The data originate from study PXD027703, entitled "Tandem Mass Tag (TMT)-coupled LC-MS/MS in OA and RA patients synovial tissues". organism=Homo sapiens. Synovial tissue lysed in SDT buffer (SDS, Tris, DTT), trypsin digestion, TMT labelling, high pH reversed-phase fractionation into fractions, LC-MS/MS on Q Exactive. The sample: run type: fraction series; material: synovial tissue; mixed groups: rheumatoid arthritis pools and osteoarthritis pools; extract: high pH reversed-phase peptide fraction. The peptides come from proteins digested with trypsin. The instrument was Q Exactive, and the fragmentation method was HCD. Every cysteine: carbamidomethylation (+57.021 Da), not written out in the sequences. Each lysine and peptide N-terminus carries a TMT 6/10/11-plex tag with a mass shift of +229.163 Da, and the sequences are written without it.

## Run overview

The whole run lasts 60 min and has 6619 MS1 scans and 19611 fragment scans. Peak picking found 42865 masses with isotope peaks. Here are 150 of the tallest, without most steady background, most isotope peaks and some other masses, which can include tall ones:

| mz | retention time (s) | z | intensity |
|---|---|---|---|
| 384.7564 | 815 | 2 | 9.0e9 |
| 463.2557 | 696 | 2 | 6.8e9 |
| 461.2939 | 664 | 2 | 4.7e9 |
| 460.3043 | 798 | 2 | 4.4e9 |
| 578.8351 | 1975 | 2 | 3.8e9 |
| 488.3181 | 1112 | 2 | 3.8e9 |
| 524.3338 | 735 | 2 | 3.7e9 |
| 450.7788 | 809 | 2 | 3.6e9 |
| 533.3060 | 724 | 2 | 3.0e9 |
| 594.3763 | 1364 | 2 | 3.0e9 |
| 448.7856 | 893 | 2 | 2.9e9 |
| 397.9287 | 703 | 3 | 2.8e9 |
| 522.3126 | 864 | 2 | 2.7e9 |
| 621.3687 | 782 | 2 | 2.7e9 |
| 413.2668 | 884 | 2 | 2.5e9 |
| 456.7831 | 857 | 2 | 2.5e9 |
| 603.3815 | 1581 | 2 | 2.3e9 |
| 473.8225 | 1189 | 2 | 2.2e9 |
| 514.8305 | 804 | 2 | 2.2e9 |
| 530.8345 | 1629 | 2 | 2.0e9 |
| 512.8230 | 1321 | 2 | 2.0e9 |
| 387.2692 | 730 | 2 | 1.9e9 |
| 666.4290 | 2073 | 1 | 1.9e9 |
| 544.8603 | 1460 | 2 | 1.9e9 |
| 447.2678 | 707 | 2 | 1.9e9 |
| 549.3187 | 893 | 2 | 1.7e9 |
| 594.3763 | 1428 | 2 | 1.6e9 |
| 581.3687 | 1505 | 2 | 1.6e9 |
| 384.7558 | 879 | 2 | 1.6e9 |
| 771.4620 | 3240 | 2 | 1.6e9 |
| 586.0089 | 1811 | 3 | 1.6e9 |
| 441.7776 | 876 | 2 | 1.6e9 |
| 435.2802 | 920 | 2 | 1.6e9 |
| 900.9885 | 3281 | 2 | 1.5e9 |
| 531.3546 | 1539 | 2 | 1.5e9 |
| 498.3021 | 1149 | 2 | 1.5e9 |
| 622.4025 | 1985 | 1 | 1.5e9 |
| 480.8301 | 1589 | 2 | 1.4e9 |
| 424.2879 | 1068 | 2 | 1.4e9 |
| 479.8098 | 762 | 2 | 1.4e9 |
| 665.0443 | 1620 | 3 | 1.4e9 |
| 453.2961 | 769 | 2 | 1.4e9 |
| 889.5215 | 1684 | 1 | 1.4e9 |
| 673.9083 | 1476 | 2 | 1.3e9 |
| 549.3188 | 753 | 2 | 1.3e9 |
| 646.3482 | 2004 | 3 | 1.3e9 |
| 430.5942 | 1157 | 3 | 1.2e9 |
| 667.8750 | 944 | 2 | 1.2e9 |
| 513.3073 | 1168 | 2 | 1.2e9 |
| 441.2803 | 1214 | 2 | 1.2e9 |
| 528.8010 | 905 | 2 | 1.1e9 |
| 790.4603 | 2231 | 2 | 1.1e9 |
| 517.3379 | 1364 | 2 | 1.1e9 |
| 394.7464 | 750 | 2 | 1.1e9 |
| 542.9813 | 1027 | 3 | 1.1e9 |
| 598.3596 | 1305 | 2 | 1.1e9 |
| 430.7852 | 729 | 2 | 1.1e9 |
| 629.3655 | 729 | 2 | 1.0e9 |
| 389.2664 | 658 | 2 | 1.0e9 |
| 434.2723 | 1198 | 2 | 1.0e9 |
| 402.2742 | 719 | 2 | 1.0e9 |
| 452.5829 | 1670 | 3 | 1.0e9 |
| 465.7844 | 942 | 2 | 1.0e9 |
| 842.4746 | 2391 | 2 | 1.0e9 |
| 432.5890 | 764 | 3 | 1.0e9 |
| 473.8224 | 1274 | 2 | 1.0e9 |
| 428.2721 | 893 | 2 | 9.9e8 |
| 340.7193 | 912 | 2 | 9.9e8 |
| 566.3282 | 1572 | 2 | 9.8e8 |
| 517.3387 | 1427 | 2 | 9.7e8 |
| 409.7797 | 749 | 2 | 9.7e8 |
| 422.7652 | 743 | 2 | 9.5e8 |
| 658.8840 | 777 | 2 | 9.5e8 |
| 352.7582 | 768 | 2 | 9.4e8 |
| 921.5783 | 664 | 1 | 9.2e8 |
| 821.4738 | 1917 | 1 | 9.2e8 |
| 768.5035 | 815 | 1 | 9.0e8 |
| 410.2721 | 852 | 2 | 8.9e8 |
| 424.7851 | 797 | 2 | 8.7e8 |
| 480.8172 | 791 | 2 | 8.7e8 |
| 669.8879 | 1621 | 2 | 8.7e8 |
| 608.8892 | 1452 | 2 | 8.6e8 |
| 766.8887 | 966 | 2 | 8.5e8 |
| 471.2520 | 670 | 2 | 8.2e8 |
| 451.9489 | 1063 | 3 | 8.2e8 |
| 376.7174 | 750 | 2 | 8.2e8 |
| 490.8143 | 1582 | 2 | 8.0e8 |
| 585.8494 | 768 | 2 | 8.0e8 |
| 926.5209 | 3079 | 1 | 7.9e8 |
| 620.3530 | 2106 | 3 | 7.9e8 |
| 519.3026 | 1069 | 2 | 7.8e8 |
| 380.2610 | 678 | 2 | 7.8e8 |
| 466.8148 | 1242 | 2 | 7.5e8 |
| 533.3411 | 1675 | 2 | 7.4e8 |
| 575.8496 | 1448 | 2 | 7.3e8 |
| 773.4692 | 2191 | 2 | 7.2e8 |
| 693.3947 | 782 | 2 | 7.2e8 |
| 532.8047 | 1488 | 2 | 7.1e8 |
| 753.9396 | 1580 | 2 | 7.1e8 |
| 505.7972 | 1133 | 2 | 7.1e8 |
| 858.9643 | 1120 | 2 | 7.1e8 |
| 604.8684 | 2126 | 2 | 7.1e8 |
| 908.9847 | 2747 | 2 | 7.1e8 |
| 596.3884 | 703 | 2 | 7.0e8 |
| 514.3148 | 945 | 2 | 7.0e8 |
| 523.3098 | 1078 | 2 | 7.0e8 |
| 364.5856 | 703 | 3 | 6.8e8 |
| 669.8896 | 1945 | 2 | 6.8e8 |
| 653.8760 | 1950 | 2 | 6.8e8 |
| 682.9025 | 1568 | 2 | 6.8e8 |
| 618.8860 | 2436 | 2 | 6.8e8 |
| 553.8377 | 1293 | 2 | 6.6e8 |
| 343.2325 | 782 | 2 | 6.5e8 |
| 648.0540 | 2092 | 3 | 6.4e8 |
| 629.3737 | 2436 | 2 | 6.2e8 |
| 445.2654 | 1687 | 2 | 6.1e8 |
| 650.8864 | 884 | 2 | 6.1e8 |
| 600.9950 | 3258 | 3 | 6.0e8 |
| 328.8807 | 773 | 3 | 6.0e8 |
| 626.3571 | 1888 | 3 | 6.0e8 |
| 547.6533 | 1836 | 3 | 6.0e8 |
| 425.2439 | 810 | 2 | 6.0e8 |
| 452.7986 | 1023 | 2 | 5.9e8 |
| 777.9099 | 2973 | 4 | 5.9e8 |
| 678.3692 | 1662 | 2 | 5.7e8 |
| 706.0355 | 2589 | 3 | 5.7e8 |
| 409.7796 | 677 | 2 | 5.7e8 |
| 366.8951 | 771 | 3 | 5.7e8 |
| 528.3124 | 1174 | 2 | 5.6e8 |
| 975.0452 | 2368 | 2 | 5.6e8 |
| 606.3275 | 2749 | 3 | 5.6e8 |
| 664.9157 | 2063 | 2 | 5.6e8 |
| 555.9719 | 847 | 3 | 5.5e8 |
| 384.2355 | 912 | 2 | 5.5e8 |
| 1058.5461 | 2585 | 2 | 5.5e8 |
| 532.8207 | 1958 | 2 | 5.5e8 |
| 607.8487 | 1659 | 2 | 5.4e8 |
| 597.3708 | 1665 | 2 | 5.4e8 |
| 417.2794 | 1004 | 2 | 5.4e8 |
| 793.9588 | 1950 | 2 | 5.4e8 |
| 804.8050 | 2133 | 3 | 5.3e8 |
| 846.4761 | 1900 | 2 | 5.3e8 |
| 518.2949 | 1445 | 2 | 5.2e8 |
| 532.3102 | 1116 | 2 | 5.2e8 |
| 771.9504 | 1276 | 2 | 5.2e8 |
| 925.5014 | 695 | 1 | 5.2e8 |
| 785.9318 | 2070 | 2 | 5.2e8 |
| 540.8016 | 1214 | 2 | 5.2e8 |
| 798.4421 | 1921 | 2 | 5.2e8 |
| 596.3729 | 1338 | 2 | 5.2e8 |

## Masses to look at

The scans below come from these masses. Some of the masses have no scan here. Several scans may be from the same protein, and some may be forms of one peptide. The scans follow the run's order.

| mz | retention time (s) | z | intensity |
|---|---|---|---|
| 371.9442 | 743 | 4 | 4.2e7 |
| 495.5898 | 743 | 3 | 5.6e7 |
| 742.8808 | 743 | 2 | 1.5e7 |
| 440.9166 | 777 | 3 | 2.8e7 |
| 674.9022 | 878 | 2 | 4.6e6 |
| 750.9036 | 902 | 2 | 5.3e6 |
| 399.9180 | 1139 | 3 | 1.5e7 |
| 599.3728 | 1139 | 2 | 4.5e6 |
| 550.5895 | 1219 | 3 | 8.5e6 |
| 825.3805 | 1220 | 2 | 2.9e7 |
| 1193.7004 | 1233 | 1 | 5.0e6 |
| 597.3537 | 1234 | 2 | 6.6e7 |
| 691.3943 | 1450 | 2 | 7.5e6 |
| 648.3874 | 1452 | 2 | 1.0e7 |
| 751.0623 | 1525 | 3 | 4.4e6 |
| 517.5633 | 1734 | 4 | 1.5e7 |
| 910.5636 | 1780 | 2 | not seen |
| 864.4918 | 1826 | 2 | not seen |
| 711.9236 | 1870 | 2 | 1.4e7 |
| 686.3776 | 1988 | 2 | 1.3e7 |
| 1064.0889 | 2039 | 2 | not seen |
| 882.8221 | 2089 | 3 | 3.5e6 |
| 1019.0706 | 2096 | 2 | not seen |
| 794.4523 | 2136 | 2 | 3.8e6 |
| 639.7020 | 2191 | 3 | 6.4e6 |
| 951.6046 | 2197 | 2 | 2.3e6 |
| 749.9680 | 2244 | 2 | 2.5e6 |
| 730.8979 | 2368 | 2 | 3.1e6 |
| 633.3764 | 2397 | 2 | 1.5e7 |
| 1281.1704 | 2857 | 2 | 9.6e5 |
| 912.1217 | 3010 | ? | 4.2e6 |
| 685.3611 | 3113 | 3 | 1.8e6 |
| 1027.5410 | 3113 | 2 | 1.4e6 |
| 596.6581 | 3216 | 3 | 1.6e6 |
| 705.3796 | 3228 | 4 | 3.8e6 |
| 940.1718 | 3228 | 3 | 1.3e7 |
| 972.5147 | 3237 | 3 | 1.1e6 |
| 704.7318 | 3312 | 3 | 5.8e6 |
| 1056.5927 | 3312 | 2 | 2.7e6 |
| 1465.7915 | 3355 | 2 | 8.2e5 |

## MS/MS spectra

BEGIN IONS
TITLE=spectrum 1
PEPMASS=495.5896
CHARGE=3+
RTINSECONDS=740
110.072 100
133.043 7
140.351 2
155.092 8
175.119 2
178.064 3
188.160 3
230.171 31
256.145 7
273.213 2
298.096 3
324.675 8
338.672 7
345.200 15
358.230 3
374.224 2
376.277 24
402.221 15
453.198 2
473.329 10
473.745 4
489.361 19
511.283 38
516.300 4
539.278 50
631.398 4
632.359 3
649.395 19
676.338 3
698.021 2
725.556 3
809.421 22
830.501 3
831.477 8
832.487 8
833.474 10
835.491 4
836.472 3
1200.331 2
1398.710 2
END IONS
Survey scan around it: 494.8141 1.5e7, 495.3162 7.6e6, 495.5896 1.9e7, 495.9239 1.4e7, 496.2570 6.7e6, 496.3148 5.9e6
Interpreted peaks: y(1) +K at 376.277, y(2) +L at 489.361, y(3) +C at 649.395, y(4) +C at 809.421, y(5)++ +H at 473.745, b(1) +D at 345.200, b(2) +G at 402.221, b(3) +H at 539.278, b(4) +H at 676.338, b(4)++ at 338.672, y(3)-NH3 at 632.359, a(2) at 374.224, a(3) at 511.283, int. HC at 298.096, imm H at 110.072, imm C(cam) at 133.043, tag ion at 230.171
Putative peptide: DGHHCCLK
Assignment confidence: very strong, 99%

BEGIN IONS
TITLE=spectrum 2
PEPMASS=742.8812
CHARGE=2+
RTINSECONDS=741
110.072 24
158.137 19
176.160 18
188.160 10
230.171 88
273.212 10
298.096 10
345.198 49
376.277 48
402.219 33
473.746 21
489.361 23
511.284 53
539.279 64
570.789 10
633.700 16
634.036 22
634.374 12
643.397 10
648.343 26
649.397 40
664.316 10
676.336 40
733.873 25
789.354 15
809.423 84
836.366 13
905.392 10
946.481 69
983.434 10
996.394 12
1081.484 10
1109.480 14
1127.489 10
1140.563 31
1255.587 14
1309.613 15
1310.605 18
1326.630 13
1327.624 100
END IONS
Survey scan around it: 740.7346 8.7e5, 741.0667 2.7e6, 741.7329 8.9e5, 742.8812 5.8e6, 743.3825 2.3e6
The same neutral mass as scan 1, in a different charge state and at about the same time. Shared peaks include scan 1's b(2), b(3), b(4), y(1), y(2), y(3), y(4) and y(5)++.
Interpreted peaks: y(1) +K at 376.277, y(2) +L at 489.361, y(3) +C at 649.397, y(4) +C at 809.423, y(5) +H at 946.481, y(5)++ at 473.746, y(7) +GH at 1140.563, y(7)++ at 570.789, b(1) +D at 345.198, b(2) +G at 402.219, b(3) +H at 539.279, b(4) +H at 676.336, b(5) +C at 836.366, b(6) +C at 996.394, b(7) +L at 1109.480, a(3) at 511.284, a(4) at 648.343, a(7) at 1081.484, p-H2O++ at 733.873, int. HC at 298.096, imm H at 110.072, tag ion at 230.171
Putative peptide: DGHHCCLK
Assignment confidence: very strong, 99%

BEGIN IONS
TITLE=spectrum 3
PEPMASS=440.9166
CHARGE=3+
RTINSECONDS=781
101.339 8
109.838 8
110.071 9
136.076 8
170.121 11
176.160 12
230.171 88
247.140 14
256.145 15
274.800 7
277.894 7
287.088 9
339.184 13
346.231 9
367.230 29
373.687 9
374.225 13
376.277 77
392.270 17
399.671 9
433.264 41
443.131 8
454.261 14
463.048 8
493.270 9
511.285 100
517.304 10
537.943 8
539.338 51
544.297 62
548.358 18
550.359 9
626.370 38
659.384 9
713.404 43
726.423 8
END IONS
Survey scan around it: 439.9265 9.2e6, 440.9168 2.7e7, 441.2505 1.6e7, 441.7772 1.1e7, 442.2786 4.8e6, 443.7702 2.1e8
Interpreted peaks: y(1) +K at 376.277, y(2) +Y at 539.338, y(3) +S at 626.370, y(4) +S at 713.404, b(1) +H at 367.230, b(2) +S at 454.261, b(3) +G at 511.285, b(3)++ at 256.145, b(3)-H2O at 493.270, b(3)-H2O++ at 247.140, b(5)-H2O++ at 339.184, imm H at 110.071, imm Y at 136.076, tag ion at 230.171
Putative peptide: HSGPSSYK
Assignment confidence: very strong, 99%

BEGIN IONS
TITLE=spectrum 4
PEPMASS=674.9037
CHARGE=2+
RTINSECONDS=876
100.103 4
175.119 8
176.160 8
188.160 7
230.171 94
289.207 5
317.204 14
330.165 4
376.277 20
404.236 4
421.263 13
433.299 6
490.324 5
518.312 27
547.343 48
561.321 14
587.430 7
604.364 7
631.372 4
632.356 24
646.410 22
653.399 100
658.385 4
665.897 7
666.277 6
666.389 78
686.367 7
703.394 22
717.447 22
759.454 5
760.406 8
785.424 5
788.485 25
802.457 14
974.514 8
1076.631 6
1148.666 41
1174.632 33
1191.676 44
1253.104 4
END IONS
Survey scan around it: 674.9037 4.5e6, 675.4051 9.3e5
Interpreted peaks: y(1) +K at 376.277, y(2) +N at 490.324, y(3) +G at 547.343, y(4) +V at 646.410, y(5) +A at 717.447, y(6) +A at 788.485, b(1) +S at 317.204, b(2) +S at 404.236, b(3) +R(cit) at 561.321, b(4) +A at 632.356, b(5) +A at 703.394, b(6) +V at 802.457, b(5)-NH3 at 686.367, a(1) at 289.207, a(4) at 604.364, p-H2O++ at 665.897, p-NH3++ at 666.389, tag ion at 230.171
Putative peptide: SSR(cit)AAVGNK
Assignment confidence: strong, 90%

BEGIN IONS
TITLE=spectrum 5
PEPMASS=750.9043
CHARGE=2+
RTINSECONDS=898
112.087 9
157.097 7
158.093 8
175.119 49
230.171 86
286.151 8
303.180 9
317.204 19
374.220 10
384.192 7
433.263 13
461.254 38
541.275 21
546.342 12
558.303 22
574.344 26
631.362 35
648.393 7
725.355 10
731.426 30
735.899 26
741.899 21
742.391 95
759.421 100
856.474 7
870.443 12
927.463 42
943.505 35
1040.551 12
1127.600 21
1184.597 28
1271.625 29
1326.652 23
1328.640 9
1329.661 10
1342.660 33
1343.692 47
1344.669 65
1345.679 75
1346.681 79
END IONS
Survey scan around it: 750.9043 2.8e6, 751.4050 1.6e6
Interpreted peaks: y(1) +R at 175.119, y(2) +Q at 303.180, y(5) +PSA at 558.303, y(7) +PS at 742.391, y(8) +Q at 870.443, y(9) +G at 927.463, y(12) +GSL at 1184.597, b(1) +S at 317.204, b(2) +G at 374.220, b(3) +S at 461.254, b(4) +L at 574.344, b(5) +G at 631.362, b(6) +Q at 759.421, b(7) +P at 856.474, b(8) +S at 943.505, b(9) +P at 1040.551, b(10) +S at 1127.600, y(1)-NH3 at 158.093, y(2)-NH3 at 286.151, y(5)-NH3 at 541.275, y(7)-NH3 at 725.355, a(3) at 433.263, a(4) at 546.342, a(6) at 731.426, p-H2O++ at 741.899, imm R-NH3 at 112.087, tag ion at 230.171
Putative peptide: SGSLGQPSPSAQR
Assignment confidence: very strong, 99%

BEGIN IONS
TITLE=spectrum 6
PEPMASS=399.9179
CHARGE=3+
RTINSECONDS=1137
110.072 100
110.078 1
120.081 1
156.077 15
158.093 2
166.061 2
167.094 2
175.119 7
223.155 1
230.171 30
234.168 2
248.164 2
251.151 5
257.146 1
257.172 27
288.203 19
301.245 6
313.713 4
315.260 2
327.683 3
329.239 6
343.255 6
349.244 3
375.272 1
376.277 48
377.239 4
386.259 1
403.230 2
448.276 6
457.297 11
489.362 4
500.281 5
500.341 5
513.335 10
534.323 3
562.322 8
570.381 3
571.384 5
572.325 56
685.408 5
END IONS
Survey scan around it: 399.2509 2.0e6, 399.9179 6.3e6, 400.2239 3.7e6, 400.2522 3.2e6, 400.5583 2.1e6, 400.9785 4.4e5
Interpreted peaks: y(1) +K at 376.277, y(2) +H at 513.335, y(2)++ at 257.172, y(3)++ +L at 313.713, b(1) +V at 329.239, b(3) +AG at 457.297, b(4) +D at 572.325, b(5) +L at 685.408, a(1) at 301.245, int. LH-CO at 223.155, int. LH at 251.151, imm H at 110.072, tag ion at 230.171
Putative peptide: VAGDLHK
Assignment confidence: strong, 95%

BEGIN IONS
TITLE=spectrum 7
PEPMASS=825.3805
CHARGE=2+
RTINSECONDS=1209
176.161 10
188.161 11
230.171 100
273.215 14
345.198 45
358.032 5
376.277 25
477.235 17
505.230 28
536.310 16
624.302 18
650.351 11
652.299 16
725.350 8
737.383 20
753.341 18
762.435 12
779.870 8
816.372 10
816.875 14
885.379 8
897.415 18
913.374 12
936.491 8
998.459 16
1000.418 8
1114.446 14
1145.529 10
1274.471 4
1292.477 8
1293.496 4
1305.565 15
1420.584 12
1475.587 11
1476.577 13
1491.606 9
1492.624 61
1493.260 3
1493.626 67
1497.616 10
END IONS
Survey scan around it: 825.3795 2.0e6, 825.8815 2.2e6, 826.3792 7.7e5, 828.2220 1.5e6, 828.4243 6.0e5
Interpreted peaks: y(1) +K at 376.277, y(2) +C at 536.310, y(3) +N at 650.351, y(4) +S at 737.383, y(5) +C at 897.415, y(6) +T at 998.459, y(7) +F at 1145.529, y(8) +C at 1305.565, b(1) +D at 345.198, b(2) +C at 505.230, b(3) +F at 652.299, b(4) +T at 753.341, b(5) +C at 913.374, b(6) +S at 1000.418, b(7) +N at 1114.446, b(8) +C at 1274.471, a(2) at 477.235, a(3) at 624.302, a(4) at 725.350, a(5) at 885.379, p-H2O++ at 816.372, p-NH3++ at 816.875, tag ion at 230.171
Putative peptide: DCFTCSNCK
Assignment confidence: very strong, 99%

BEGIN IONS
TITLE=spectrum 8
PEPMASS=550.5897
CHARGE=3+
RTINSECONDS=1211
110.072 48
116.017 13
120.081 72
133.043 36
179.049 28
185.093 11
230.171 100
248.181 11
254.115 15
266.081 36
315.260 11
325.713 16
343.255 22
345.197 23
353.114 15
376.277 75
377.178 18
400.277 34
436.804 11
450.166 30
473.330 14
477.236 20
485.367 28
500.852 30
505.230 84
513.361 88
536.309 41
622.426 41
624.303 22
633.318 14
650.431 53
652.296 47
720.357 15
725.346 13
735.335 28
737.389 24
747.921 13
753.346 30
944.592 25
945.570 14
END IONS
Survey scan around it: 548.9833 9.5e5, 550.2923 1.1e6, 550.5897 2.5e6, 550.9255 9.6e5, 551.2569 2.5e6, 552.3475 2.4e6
The same neutral mass as scan 7, in a different charge state and at about the same time. Shared peaks include that scan's b(1), b(2), b(3), b(4), y(1), y(2) and y(4).
Interpreted peaks: y(1) +K at 376.277, y(2) +C at 536.309, y(4) +SN at 737.389, b(1) +D at 345.197, b(2) +C at 505.230, b(3) +F at 652.296, b(4) +T at 753.346, y(3)-NH3 at 633.318, y(4)-NH3 at 720.357, b(4)-H2O at 735.335, a(2) at 477.236, a(3) at 624.303, imm F at 120.081, imm C(cam) at 133.043, tag ion at 230.171
Putative peptide: DCFTCSNCK
Assignment confidence: very strong, 99%

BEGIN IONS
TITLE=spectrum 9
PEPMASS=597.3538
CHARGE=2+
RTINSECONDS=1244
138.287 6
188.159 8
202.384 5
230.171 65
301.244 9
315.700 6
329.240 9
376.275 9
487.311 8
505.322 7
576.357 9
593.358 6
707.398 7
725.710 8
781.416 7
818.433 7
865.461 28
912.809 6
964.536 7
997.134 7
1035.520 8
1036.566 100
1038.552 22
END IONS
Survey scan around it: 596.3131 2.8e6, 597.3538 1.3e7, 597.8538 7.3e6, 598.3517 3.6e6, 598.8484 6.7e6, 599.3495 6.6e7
Interpreted peaks: y(1) +K at 376.275, y(2) +E at 505.322, y(3) +A at 576.357, y(4) +M at 707.398, y(6) +GT at 865.461, b(1) +V at 329.240, b(3) +GT at 487.311, b(6) +MAE at 818.433, a(1) at 301.244, tag ion at 230.171
Putative peptide: VGTMAEK
Assignment confidence: very strong, 99%

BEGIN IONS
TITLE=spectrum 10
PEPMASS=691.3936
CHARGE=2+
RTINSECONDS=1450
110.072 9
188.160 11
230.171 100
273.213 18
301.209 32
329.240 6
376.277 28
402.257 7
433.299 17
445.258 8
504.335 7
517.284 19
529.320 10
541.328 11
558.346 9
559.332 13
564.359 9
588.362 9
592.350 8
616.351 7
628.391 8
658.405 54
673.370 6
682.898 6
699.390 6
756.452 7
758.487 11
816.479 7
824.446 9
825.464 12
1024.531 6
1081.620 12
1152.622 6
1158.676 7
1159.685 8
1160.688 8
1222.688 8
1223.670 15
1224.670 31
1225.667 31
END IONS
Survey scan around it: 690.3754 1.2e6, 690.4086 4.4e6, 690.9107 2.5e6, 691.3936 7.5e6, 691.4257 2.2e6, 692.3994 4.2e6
Interpreted peaks: y(1) +K at 376.277, y(3) +SE at 592.350, y(5) +TM at 824.446, b(1) +A at 301.209, b(3) +GS at 445.258, b(4) +L at 558.346, a(1) at 273.213, tag ion at 230.171
Putative peptide: AGSLTMSEK
Assignment confidence: very strong, 98%

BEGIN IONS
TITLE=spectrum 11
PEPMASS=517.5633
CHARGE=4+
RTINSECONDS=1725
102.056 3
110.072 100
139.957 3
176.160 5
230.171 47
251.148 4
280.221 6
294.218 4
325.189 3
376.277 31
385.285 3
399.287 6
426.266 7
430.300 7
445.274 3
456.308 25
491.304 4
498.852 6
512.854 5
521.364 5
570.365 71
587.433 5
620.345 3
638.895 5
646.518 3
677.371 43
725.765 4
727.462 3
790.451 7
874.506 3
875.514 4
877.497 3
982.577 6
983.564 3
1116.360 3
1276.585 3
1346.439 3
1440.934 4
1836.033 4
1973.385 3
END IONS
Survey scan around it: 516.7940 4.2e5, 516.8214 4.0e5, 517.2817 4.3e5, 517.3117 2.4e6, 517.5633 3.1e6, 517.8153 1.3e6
Interpreted peaks: y(1) +K at 376.277, y(2) +D at 491.304, y(3) +E at 620.345, y(4) +G at 677.371, y(5) +L at 790.451, b(1) +K at 587.433, b(1)++ at 294.218, b(3)++ +PL at 399.287, b(4)++ +N at 456.308, b(5)++ +I at 512.854, b(6)++ +D at 570.365, b(7)++ +H at 638.895, b(7)+++ at 426.266, int. PLN at 325.189, imm E at 102.056, imm H at 110.072, tag ion at 230.171
Putative peptide: KPLNIDHLGEDK as its M+1 isotope
Assignment confidence: very strong, 99%

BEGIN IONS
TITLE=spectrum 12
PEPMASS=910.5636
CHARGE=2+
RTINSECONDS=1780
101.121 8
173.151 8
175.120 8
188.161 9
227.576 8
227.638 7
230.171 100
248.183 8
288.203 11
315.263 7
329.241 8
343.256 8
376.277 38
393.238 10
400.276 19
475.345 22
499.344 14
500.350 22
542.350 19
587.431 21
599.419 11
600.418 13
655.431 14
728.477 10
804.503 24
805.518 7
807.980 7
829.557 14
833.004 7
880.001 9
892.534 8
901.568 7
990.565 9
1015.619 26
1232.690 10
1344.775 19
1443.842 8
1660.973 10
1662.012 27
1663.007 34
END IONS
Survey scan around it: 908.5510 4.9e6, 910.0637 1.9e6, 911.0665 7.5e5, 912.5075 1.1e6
Interpreted peaks: y(1) +K at 376.277, y(2) +V at 475.345, y(5) +SLE at 804.503, y(7) +AD at 990.565, y(9) +LE at 1232.690, b(1) +K at 587.431, b(3) +LE at 829.557, b(5) +AD at 1015.619, b(8) +SLE at 1344.775, b(9) +V at 1443.842, tag ion at 230.171
Putative peptide: KLEADSLEVK as its M+1 isotope
Assignment confidence: very strong, 99%

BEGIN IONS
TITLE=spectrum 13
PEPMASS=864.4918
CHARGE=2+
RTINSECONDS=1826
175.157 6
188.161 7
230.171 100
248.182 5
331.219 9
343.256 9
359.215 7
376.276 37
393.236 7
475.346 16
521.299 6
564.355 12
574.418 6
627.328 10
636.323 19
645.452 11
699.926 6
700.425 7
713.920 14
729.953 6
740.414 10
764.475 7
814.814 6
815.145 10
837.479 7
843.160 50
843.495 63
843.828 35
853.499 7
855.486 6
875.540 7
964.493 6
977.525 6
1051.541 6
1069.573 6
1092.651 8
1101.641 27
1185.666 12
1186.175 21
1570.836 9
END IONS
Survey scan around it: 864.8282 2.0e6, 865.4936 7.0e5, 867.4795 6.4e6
Interpreted peaks: y(1) +K at 376.276, y(3) +ST at 564.355, y(5) +SI at 764.475, y(8) +SLQ at 1092.651, b(1) +Y at 393.236, b(2) +Q at 521.299, b(3) +D at 636.323, b(6) +SLQ at 964.493, b(7) +S at 1051.541, p-H2O++ at 855.486, tag ion at 230.171
Putative peptide: YQDSLQSISTK
Assignment confidence: strong, 90%

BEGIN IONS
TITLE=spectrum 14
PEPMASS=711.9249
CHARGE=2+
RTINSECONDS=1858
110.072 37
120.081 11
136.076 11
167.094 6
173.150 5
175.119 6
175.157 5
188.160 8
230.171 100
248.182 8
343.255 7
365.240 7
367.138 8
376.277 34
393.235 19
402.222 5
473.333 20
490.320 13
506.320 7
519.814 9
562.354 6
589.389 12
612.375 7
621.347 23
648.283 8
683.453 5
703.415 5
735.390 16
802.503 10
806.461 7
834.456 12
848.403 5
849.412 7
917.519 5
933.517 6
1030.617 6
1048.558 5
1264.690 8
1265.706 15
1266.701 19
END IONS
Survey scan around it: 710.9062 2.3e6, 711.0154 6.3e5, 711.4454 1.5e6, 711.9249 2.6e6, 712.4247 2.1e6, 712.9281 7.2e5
Interpreted peaks: y(1) +K at 376.277, y(2) +N at 490.320, y(3) +V at 589.389, y(5) +NV at 802.503, y(7) +LD at 1030.617, b(1) +Y at 393.235, b(2) +L at 506.320, b(3) +D at 621.347, b(4) +N at 735.390, b(5) +V at 834.456, a(1) at 365.240, a(5) at 806.461, p-NH3++ at 703.415, imm Y at 136.076, tag ion at 230.171
Putative peptide: YLDNVVNK
Assignment confidence: very strong, 99%

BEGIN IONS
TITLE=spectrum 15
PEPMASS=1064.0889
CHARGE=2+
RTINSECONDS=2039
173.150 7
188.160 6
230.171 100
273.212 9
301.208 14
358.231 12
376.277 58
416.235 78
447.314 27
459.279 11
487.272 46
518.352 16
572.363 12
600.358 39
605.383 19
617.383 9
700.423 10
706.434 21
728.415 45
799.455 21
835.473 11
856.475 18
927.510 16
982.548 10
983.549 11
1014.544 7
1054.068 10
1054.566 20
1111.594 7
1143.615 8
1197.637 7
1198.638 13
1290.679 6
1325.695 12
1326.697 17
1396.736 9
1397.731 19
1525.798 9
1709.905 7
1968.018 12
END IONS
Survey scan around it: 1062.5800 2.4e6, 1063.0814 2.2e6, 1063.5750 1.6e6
Interpreted peaks: y(1) +K at 376.277, tag ion at 230.171
Putative peptide: NHTLQEQVTQLTEK
Assignment confidence: weak, 60%
Other contenders: AGEGSVGGGLAVSPNPGDK [very weak, 15%]
Apparently also in the isolation window: ADALQAGASQFETSAAK/2 at m/z 1062.58, with b(2) at 416.235, y(2) at 447.314, b(3) at 487.272, y(3) at 518.352, b(4) at 600.358, y(4) at 605.383, y(5) at 706.434, b(5) at 728.415, b(6) at 799.455, y(6) at 835.473, b(7) at 856.475, b(8) at 927.510, b(9) at 1014.544, y(9) at 1197.637, y(11) at 1325.695, y(12) at 1396.736

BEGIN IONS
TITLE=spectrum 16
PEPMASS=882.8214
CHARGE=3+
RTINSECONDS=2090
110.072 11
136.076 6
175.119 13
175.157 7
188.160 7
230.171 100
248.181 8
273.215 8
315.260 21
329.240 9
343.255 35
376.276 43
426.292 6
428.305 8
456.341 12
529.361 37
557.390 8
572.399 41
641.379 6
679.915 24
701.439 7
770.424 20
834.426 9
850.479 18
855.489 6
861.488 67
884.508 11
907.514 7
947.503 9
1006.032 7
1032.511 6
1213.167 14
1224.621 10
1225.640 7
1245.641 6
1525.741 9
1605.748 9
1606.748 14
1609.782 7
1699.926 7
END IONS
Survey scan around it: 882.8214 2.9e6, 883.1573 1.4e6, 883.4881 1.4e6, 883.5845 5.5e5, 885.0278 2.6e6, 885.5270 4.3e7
Interpreted peaks: y(1) +K at 376.276, y(3) +PV at 572.399, y(5)++ +KQ at 529.361, y(7)++ +WD at 679.915, y(10) +PED at 1699.926, y(10)++ at 850.479, b(1) +L at 343.255, b(5) at 834.426, b(6) +L at 947.503, b(2)-CH4SO at 426.292, b(4)-CH4SO at 641.379, b(5)-CH4SO at 770.424, b(11)-CH4SO at 1525.741, a(1) at 315.260, p-CH4SO+++ at 861.488, tag ion at 230.171
Putative peptide: LM(ox)SQELPEDWDKQPVK
Assignment confidence: strong, 90%

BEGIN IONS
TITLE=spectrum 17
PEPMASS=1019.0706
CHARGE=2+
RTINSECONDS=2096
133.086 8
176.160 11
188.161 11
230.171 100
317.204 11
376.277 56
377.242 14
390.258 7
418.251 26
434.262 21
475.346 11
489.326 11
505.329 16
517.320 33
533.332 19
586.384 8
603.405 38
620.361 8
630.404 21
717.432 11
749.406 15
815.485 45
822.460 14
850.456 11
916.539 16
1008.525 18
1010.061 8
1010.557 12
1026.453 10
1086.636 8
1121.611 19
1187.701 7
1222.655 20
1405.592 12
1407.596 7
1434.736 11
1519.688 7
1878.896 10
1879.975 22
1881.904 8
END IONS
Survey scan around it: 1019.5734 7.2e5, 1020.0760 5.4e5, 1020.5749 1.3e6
Interpreted peaks: y(1) +K at 376.277, y(2) +V at 475.346, y(3) +Q at 603.405, y(5) +PD at 815.485, y(6) +T at 916.539, y(8) +GL at 1086.636, b(1) +F at 377.242, b(2) +G at 434.262, b(3) +V at 533.332, b(4) +S at 620.361, b(5) +E at 749.406, b(6) +T at 850.456, b(8) +TG at 1008.525, b(9) +L at 1121.611, b(10) +T at 1222.655, b(12) +PD at 1434.736, y(3)-NH3 at 586.384, a(6) at 822.460, p-H2O++ at 1010.061, p-NH3++ at 1010.557, tag ion at 230.171
Putative peptide: FGVSETTGLTPDQVK
Assignment confidence: very strong, 99%

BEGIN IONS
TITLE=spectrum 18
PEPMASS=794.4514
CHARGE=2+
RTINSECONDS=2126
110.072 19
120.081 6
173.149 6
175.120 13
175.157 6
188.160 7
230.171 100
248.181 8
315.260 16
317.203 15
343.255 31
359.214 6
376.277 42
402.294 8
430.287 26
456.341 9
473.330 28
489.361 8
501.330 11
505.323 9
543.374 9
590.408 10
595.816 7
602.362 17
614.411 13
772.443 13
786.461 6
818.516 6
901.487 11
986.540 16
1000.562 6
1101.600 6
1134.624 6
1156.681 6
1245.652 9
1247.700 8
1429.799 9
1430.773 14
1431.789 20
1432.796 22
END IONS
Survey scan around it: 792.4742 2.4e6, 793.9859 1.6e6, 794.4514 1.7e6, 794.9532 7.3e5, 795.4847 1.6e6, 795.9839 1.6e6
Interpreted peaks: y(1) +R at 175.120, y(5) at 602.362, y(11) at 1245.652, b(1) +L at 343.255, b(2) +S at 430.287, b(3) +L at 543.374, b(4) +A at 614.411, b(7) +QED at 986.540, a(1) at 315.260, a(2) at 402.294, tag ion at 230.171
Putative peptide: LSLAQEDLISNR
Assignment confidence: very strong, 99%

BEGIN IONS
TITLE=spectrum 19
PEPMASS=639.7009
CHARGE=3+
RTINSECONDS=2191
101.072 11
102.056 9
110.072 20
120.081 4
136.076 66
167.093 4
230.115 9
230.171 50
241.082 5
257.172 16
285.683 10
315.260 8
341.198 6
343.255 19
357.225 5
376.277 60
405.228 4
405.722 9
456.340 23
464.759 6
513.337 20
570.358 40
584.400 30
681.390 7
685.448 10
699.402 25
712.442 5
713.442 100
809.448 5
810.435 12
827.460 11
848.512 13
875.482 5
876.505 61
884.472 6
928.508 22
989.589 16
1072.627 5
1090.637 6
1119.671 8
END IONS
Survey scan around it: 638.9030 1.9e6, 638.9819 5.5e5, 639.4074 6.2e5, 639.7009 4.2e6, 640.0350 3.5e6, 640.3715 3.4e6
Interpreted peaks: y(1) +K at 376.277, y(2) +H at 513.337, y(2)++ at 257.172, y(3) +G at 570.358, y(3)++ at 285.683, y(4) +E at 699.402, y(5) +Q at 827.460, y(6) +T at 928.508, y(6)++ at 464.759, b(1) +I at 343.255, b(2) +L at 456.340, b(3) +Q at 584.400, b(4) +E at 713.442, b(5) +Y at 876.505, b(6) +I at 989.589, b(7) +T at 1090.637, y(4)-H2O at 681.390, y(4)-H2O++ at 341.198, y(5)-H2O at 809.448, y(5)-NH3 at 810.435, y(5)-H2O++ at 405.228, y(5)-NH3++ at 405.722, b(7)-H2O at 1072.627, a(1) at 315.260, a(4) at 685.448, a(5) at 848.512, int. TQ at 230.115, imm Q at 101.072, imm E at 102.056, imm H at 110.072, imm Y at 136.076, tag ion at 230.171
Putative peptide: ILQEYITQEGHK
Assignment confidence: very strong, 99%

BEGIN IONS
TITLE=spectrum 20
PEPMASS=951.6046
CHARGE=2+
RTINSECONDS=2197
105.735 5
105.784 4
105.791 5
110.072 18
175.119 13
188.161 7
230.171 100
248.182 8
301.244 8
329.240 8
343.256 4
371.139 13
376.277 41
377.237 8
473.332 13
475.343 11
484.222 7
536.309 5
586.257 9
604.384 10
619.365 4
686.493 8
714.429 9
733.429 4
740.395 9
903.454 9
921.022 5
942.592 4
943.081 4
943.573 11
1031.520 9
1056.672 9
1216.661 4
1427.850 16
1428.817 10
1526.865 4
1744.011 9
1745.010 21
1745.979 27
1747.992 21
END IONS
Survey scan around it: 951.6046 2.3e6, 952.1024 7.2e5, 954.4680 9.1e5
Interpreted peaks: y(1) +K at 376.277, y(2) +V at 475.343, y(3) +E at 604.384, y(4) +E at 733.429, b(1) +V at 329.240, b(2) +K at 686.493, b(5) +QEL at 1056.672, b(8) +LEE at 1427.850, b(8)++ at 714.429, y(7)-NH3++ at 536.309, a(1) at 301.244, p-H2O++ at 942.592, p-NH3++ at 943.081, tag ion at 230.171
Putative peptide: VKQELLEEVK
Assignment confidence: very strong, 99%

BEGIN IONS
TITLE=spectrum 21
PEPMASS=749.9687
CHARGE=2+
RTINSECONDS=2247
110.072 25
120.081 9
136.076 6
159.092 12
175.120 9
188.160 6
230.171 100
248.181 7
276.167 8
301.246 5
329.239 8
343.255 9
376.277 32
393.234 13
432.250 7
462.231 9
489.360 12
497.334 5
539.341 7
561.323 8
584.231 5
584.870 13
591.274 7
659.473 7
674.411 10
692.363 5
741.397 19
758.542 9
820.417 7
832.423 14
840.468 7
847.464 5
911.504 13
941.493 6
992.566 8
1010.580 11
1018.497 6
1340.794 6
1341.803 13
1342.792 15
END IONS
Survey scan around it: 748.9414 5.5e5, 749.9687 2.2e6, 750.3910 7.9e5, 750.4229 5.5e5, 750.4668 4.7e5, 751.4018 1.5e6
Interpreted peaks: y(1) +K at 376.277, y(2) +L at 489.360, y(4) +AV at 659.473, y(5) +V at 758.542, b(3) +PGI at 497.334, b(5) +ED at 741.397, b(6) +V at 840.468, b(7) +A at 911.504, b(8) +V at 1010.580, b(8)-H2O at 992.566, tag ion at 230.171
Putative peptide: PGIEDVAVLK
Assignment confidence: very strong, 99%

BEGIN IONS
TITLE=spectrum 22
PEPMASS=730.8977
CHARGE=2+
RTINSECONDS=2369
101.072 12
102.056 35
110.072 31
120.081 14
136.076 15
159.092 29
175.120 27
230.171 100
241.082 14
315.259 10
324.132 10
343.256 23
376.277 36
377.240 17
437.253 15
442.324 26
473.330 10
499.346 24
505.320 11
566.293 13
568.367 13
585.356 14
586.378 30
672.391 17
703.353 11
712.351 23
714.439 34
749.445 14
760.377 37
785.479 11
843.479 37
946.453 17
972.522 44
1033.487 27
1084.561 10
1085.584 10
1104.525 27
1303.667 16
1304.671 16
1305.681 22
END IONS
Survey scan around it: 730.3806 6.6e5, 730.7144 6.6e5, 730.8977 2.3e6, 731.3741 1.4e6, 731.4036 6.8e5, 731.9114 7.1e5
Interpreted peaks: y(1) +K at 376.277, y(2) +E at 505.320, y(4) +LM at 749.445, y(7) +YGD at 1084.561, b(1) +F at 377.240, b(4) +YGD at 712.351, imm E at 102.056, imm F at 120.081, imm Y at 136.076, tag ion at 230.171
Putative peptide: FYGDLMEK
Assignment confidence: very strong, 99%

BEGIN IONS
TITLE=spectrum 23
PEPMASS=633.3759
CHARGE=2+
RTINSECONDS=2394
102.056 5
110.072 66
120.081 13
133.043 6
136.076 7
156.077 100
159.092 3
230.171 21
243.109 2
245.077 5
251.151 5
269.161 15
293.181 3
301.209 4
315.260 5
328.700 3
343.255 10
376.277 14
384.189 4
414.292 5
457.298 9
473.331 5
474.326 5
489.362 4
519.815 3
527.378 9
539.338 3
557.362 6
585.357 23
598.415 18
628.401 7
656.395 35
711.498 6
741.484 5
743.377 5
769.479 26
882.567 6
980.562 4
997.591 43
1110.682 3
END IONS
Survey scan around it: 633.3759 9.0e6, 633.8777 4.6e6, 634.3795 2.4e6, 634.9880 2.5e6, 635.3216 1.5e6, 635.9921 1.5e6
Interpreted peaks: y(1) +H at 156.077, y(2) +L at 269.161, y(3) +D at 384.189, b(1) +L at 343.255, b(2) +N at 457.298, b(3) +Q at 585.357, b(4) +A at 656.395, b(5) +L at 769.479, b(6) +L at 882.567, b(7) +D at 997.591, b(8) +L at 1110.682, y(2)-H2O at 251.151, b(7)-NH3 at 980.562, a(1) at 315.260, a(3) at 557.362, a(4) at 628.401, a(5) at 741.484, int. NQ at 243.109, imm H at 110.072, tag ion at 230.171
Putative peptide: LNQALLDLH
Assignment confidence: very strong, 99%

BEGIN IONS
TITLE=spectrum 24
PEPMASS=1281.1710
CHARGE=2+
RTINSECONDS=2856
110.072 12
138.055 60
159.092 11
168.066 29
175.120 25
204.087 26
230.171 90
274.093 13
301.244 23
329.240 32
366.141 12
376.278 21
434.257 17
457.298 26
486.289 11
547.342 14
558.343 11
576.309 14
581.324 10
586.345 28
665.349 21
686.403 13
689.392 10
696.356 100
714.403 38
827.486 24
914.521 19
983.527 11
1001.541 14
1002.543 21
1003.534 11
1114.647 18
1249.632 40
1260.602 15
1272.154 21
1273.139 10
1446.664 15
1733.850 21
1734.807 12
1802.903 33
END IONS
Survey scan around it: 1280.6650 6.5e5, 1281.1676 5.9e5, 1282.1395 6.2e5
Interpreted peaks: y(1) +R at 175.120, y(5) at 576.309, y(6) +L at 689.392, y(9) +NQA at 1002.543, y(11) +EE at 1260.602, y(15) at 1733.850, b(1) +V at 329.240, b(2) +Q at 457.298, b(3) +E at 586.345, b(4) +Q at 714.403, b(5) +L at 827.486, b(6) +S at 914.521, b(7) +S at 1001.541, b(8) +L at 1114.647, b(7)-H2O at 983.527, a(1) at 301.244, a(3) at 558.343, a(4) at 686.403, p-NH3++ at 1272.154, imm W at 159.092, tag ion at 230.171
Putative peptide: VQEQLSSLWEENQALATQTR as its M+1 isotope
Assignment confidence: very strong, 99%

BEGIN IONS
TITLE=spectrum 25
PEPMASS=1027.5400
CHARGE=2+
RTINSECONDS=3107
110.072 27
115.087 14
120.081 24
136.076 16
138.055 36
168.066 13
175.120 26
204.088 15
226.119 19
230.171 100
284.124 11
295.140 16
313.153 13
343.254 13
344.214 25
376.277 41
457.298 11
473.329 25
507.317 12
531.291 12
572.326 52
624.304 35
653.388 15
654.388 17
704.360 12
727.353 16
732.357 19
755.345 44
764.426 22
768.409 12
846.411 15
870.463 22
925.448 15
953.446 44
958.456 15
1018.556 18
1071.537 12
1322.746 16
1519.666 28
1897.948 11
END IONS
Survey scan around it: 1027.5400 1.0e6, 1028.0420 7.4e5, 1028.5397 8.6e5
Interpreted peaks: y(1) +K at 376.277, y(2) +M at 507.317, y(3) +F at 654.388, y(5) +SE at 870.463, b(1) +N at 344.214, b(2) +L at 457.298, b(3) +D at 572.326, b(4) +C at 732.357, b(6) +PE at 958.456, b(7) +L at 1071.537, a(4) at 704.360, imm F at 120.081, tag ion at 230.171
Putative peptide: NLDCPELISEFMK
Assignment confidence: very strong, 99%

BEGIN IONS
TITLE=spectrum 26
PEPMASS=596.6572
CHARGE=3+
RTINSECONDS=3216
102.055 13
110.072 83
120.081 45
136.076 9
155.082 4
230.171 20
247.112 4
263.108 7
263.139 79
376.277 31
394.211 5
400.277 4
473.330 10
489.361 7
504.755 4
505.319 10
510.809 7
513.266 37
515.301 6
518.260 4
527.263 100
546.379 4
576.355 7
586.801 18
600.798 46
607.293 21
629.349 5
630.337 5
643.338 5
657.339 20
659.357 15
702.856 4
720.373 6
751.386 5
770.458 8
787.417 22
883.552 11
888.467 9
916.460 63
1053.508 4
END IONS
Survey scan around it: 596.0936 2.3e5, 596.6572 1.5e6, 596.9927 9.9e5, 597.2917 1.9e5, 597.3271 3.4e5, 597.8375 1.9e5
Interpreted peaks: y(2) +PF at 263.139, b(4) at 659.357, b(5) +Q at 787.417, b(6) +E at 916.460, b(7)++ +H at 527.263, b(8)++ +F at 600.798, b(9)++ +L at 657.339, b(7)-H2O++ at 518.260, a(6) at 888.467, imm E at 102.055, imm H at 110.072, imm F at 120.081, tag ion at 230.171
Putative peptide: VNSEQEHFLIVPF
Assignment confidence: very strong, 99%

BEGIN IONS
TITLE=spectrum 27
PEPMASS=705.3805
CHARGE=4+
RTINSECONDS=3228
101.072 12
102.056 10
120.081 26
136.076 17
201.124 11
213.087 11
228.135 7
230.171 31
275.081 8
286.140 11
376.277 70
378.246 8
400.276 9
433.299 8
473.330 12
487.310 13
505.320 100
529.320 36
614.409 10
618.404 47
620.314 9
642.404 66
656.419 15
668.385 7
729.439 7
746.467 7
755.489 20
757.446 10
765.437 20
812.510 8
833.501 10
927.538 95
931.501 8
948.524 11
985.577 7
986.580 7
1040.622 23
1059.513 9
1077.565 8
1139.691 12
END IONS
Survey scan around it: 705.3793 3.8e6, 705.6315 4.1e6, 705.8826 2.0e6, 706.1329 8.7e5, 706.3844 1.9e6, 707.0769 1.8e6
Interpreted peaks: y(1) +K at 376.277, y(2) +E at 505.320, y(3) +I at 618.404, y(4) +Q at 746.467, y(5) +S at 833.501, y(6) +D at 948.524, y(7) +E at 1077.565, b(2) +AV at 400.276, b(3) +E at 529.320, b(4) +L at 642.404, b(5) +L at 755.489, b(6) +G at 812.510, b(7) +D at 927.538, b(8) +I at 1040.622, b(9) +V at 1139.691, y(2)-H2O at 487.310, y(4)-NH3 at 729.439, y(6)-NH3 at 931.501, a(4) at 614.409, int. SL at 201.124, int. VQ at 228.135, int. NC at 275.081, int. LGD at 286.140, imm Q at 101.072, imm E at 102.056, tag ion at 230.171
Putative peptide: AVELLGDIVQNCSLEDSQIEK
Assignment confidence: very strong, 99%

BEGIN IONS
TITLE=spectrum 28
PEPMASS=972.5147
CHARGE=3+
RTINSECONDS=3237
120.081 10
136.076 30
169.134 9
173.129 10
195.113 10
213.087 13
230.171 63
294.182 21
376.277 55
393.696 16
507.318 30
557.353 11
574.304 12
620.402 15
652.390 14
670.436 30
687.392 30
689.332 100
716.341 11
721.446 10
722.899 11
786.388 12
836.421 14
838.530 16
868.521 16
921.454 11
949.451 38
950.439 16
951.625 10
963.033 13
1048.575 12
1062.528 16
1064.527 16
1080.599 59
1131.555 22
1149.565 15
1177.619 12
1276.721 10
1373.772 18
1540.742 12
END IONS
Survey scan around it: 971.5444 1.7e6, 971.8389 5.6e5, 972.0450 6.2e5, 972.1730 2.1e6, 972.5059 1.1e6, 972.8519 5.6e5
Interpreted peaks: y(1) +K at 376.277, y(5) at 836.421, y(7) +VI at 1048.575, b(3) +VEV at 557.353, b(4) +L at 670.436, b(6) +PA at 838.530, imm Y at 136.076, tag ion at 230.171
Putative peptide: VEVLPALTDNYM(ox)YLVIDDETK
Assignment confidence: strong, 90%

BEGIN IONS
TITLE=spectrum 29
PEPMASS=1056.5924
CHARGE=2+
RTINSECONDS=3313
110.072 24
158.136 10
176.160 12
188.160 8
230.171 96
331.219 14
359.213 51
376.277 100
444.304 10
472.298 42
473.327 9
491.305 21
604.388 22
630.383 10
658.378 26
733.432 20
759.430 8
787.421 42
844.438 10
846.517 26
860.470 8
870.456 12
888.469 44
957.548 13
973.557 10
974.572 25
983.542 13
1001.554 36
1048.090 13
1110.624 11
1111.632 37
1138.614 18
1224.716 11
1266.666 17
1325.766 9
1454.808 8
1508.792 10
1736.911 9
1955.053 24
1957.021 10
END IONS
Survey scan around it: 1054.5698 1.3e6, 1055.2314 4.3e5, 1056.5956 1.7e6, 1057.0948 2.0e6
Interpreted peaks: y(1) +K at 376.277, y(2) +D at 491.305, y(3) +I at 604.388, y(4) +E at 733.432, y(5) +L at 846.517, y(6) +Q at 974.572, y(7) +H at 1111.632, y(8) +L at 1224.716, y(9) +T at 1325.766, y(10) +E at 1454.808, b(1) +E at 359.213, b(2) +L at 472.298, b(3) +W at 658.378, b(4) +E at 787.421, b(5) +T at 888.469, b(6) +L at 1001.554, b(7) +H at 1138.614, b(8) +Q at 1266.666, b(10) +LE at 1508.792, b(12) +ID at 1736.911, y(6)-NH3 at 957.548, b(5)-H2O at 870.456, b(6)-H2O at 983.542, a(1) at 331.219, a(2) at 444.304, a(3) at 630.383, a(4) at 759.430, a(5) at 860.470, a(6) at 973.557, a(7) at 1110.624, p-NH3++ at 1048.090, imm H at 110.072, tag ion at 230.171
Putative peptide: ELWETLHQLEIDK
Assignment confidence: very strong, 99%

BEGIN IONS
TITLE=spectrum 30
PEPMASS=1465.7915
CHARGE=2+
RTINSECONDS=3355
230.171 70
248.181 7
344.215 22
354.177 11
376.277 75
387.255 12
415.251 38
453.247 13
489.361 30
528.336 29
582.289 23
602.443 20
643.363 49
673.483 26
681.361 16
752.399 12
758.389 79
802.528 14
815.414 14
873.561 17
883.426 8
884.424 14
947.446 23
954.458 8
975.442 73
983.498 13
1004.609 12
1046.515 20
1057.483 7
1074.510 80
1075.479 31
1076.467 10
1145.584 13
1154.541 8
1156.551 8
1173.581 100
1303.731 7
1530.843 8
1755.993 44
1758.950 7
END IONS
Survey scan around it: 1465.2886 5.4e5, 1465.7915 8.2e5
Interpreted peaks: y(1) +K at 376.277, y(2) +I at 489.361, y(3) +L at 602.443, y(4) +A at 673.483, y(5) +E at 802.528, y(6) +A at 873.561, y(7) +M at 1004.609, y(16) at 1755.993, b(1) +N at 344.215, b(2) +A at 415.251, b(3) +I at 528.336, b(4) +D at 643.363, b(5) +D at 758.389, b(6) +G at 815.414, b(7) +C at 975.442, b(8) +V at 1074.510, b(9) +V at 1173.581, b(8)-NH3 at 1057.483, b(9)-NH3 at 1156.551, a(2) at 387.255, a(7) at 947.446, a(8) at 1046.515, a(9) at 1145.584, int. PGAGA at 354.177, int. PGAGAV at 453.247, tag ion at 230.171
Putative peptide: NAIDDGCVVPGAGAVEVAMAEALIK as its M+2 isotope
Assignment confidence: very strong, 99%

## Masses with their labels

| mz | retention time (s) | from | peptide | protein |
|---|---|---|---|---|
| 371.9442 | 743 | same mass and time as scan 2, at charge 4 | DGHHCCLK | FHL1 (or a close relative) |
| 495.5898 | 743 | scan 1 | DGHHCCLK | FHL1 (or a close relative) |
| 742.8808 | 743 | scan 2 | DGHHCCLK | FHL1 (or a close relative) |
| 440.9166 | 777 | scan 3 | HSGPSSYK | FHL1 |
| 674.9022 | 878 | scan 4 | SSR(cit)AAVGNK | ATP2A1 |
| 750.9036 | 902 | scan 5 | SGSLGQPSPSAQR | TNS1 |
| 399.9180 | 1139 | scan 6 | VAGDLHK | KTN1 |
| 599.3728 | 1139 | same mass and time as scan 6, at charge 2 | VAGDLHK | KTN1 |
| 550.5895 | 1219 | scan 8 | DCFTCSNCK | FHL1 (or a close relative) |
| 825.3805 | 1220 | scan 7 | DCFTCSNCK | FHL1 (or a close relative) |
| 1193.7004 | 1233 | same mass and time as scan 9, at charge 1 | VGTMAEK | FHL1 (or a close relative) |
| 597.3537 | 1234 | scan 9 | VGTMAEK | FHL1 (or a close relative) |
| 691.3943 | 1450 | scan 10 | AGSLTMSEK | UGP2 |
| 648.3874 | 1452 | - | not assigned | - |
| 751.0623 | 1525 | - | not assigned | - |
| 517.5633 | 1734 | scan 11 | KPLNIDHLGEDK as its M+1 isotope | TNNT3 |
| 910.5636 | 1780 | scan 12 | KLEADSLEVK as its M+1 isotope | EEA1 |
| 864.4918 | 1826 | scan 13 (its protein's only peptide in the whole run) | YQDSLQSISTK | SYNE1 (rests on one peptide) |
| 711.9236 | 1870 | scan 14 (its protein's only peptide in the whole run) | YLDNVVNK | TBC1D9B (rests on one peptide) |
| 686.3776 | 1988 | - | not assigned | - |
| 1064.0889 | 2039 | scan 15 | NHTLQEQVTQLTEK (uncertain) | EEA1, if the peptide is right |
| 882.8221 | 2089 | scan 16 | LM(ox)SQELPEDWDKQPVK | P4HB |
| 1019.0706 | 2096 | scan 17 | FGVSETTGLTPDQVK | ATP2A1 |
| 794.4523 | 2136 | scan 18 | LSLAQEDLISNR | EEA1 |
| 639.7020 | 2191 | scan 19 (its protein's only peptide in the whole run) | ILQEYITQEGHK | AP1M1 (rests on one peptide) |
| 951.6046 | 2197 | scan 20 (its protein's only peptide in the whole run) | VKQELLEEVK | VASP (rests on one peptide) |
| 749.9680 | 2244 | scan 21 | PGIEDVAVLK | EEA1 |
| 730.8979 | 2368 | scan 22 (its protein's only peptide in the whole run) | FYGDLMEK | DDX23 (rests on one peptide) |
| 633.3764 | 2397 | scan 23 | LNQALLDLH | FTL |
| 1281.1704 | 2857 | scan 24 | VQEQLSSLWEENQALATQTR as its M+1 isotope | LAMA5 |
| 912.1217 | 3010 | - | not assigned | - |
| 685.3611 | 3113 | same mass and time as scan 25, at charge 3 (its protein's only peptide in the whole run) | NLDCPELISEFMK | CBX5 (rests on one peptide) |
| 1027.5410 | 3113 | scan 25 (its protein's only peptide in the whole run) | NLDCPELISEFMK | CBX5 (rests on one peptide) |
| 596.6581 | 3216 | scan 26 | VNSEQEHFLIVPF | ADD1 |
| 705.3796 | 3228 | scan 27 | AVELLGDIVQNCSLEDSQIEK | UQCRC1 |
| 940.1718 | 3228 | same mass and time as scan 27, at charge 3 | AVELLGDIVQNCSLEDSQIEK | UQCRC1 |
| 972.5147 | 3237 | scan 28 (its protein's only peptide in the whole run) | VEVLPALTDNYM(ox)YLVIDDETK | HAGH (rests on one peptide) |
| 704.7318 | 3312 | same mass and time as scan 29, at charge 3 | ELWETLHQLEIDK | TNNT3 |
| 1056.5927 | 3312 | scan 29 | ELWETLHQLEIDK | TNNT3 |
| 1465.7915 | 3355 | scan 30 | NAIDDGCVVPGAGAVEVAMAEALIK as its M+2 isotope | CCT6A |

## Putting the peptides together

- Scans 1, 2, 3, 7, 8 and 9: 4 peptides of Isoform 5 of Four and a half LIM domains protein 1 (FHL1, Q13642-5). These scans cover residues 6-20, 39-46 and 141-149 of its 296 residues. 3 of the peptides could also come from a close relative.
- Scans 4 and 17: 2 peptides of Sarcoplasmic/endoplasmic reticulum calcium ATPase 1 (ATP2A1, O14983). These scans cover residues 16-30 and 503-511 of its 1001 residues.
- Scans 11 and 29: 2 peptides of Troponin T, fast skeletal muscle (TNNT3, P45378). These scans cover residues 195-206 and 213-225 of its 269 residues.
- Scans 12, 18 and 21: 3 peptides of Early endosome antigen 1 (EEA1, Q15075). These scans cover residues 218-227, 734-743 and 1056-1067 of its 1411 residues. Scan 15 may belong here too.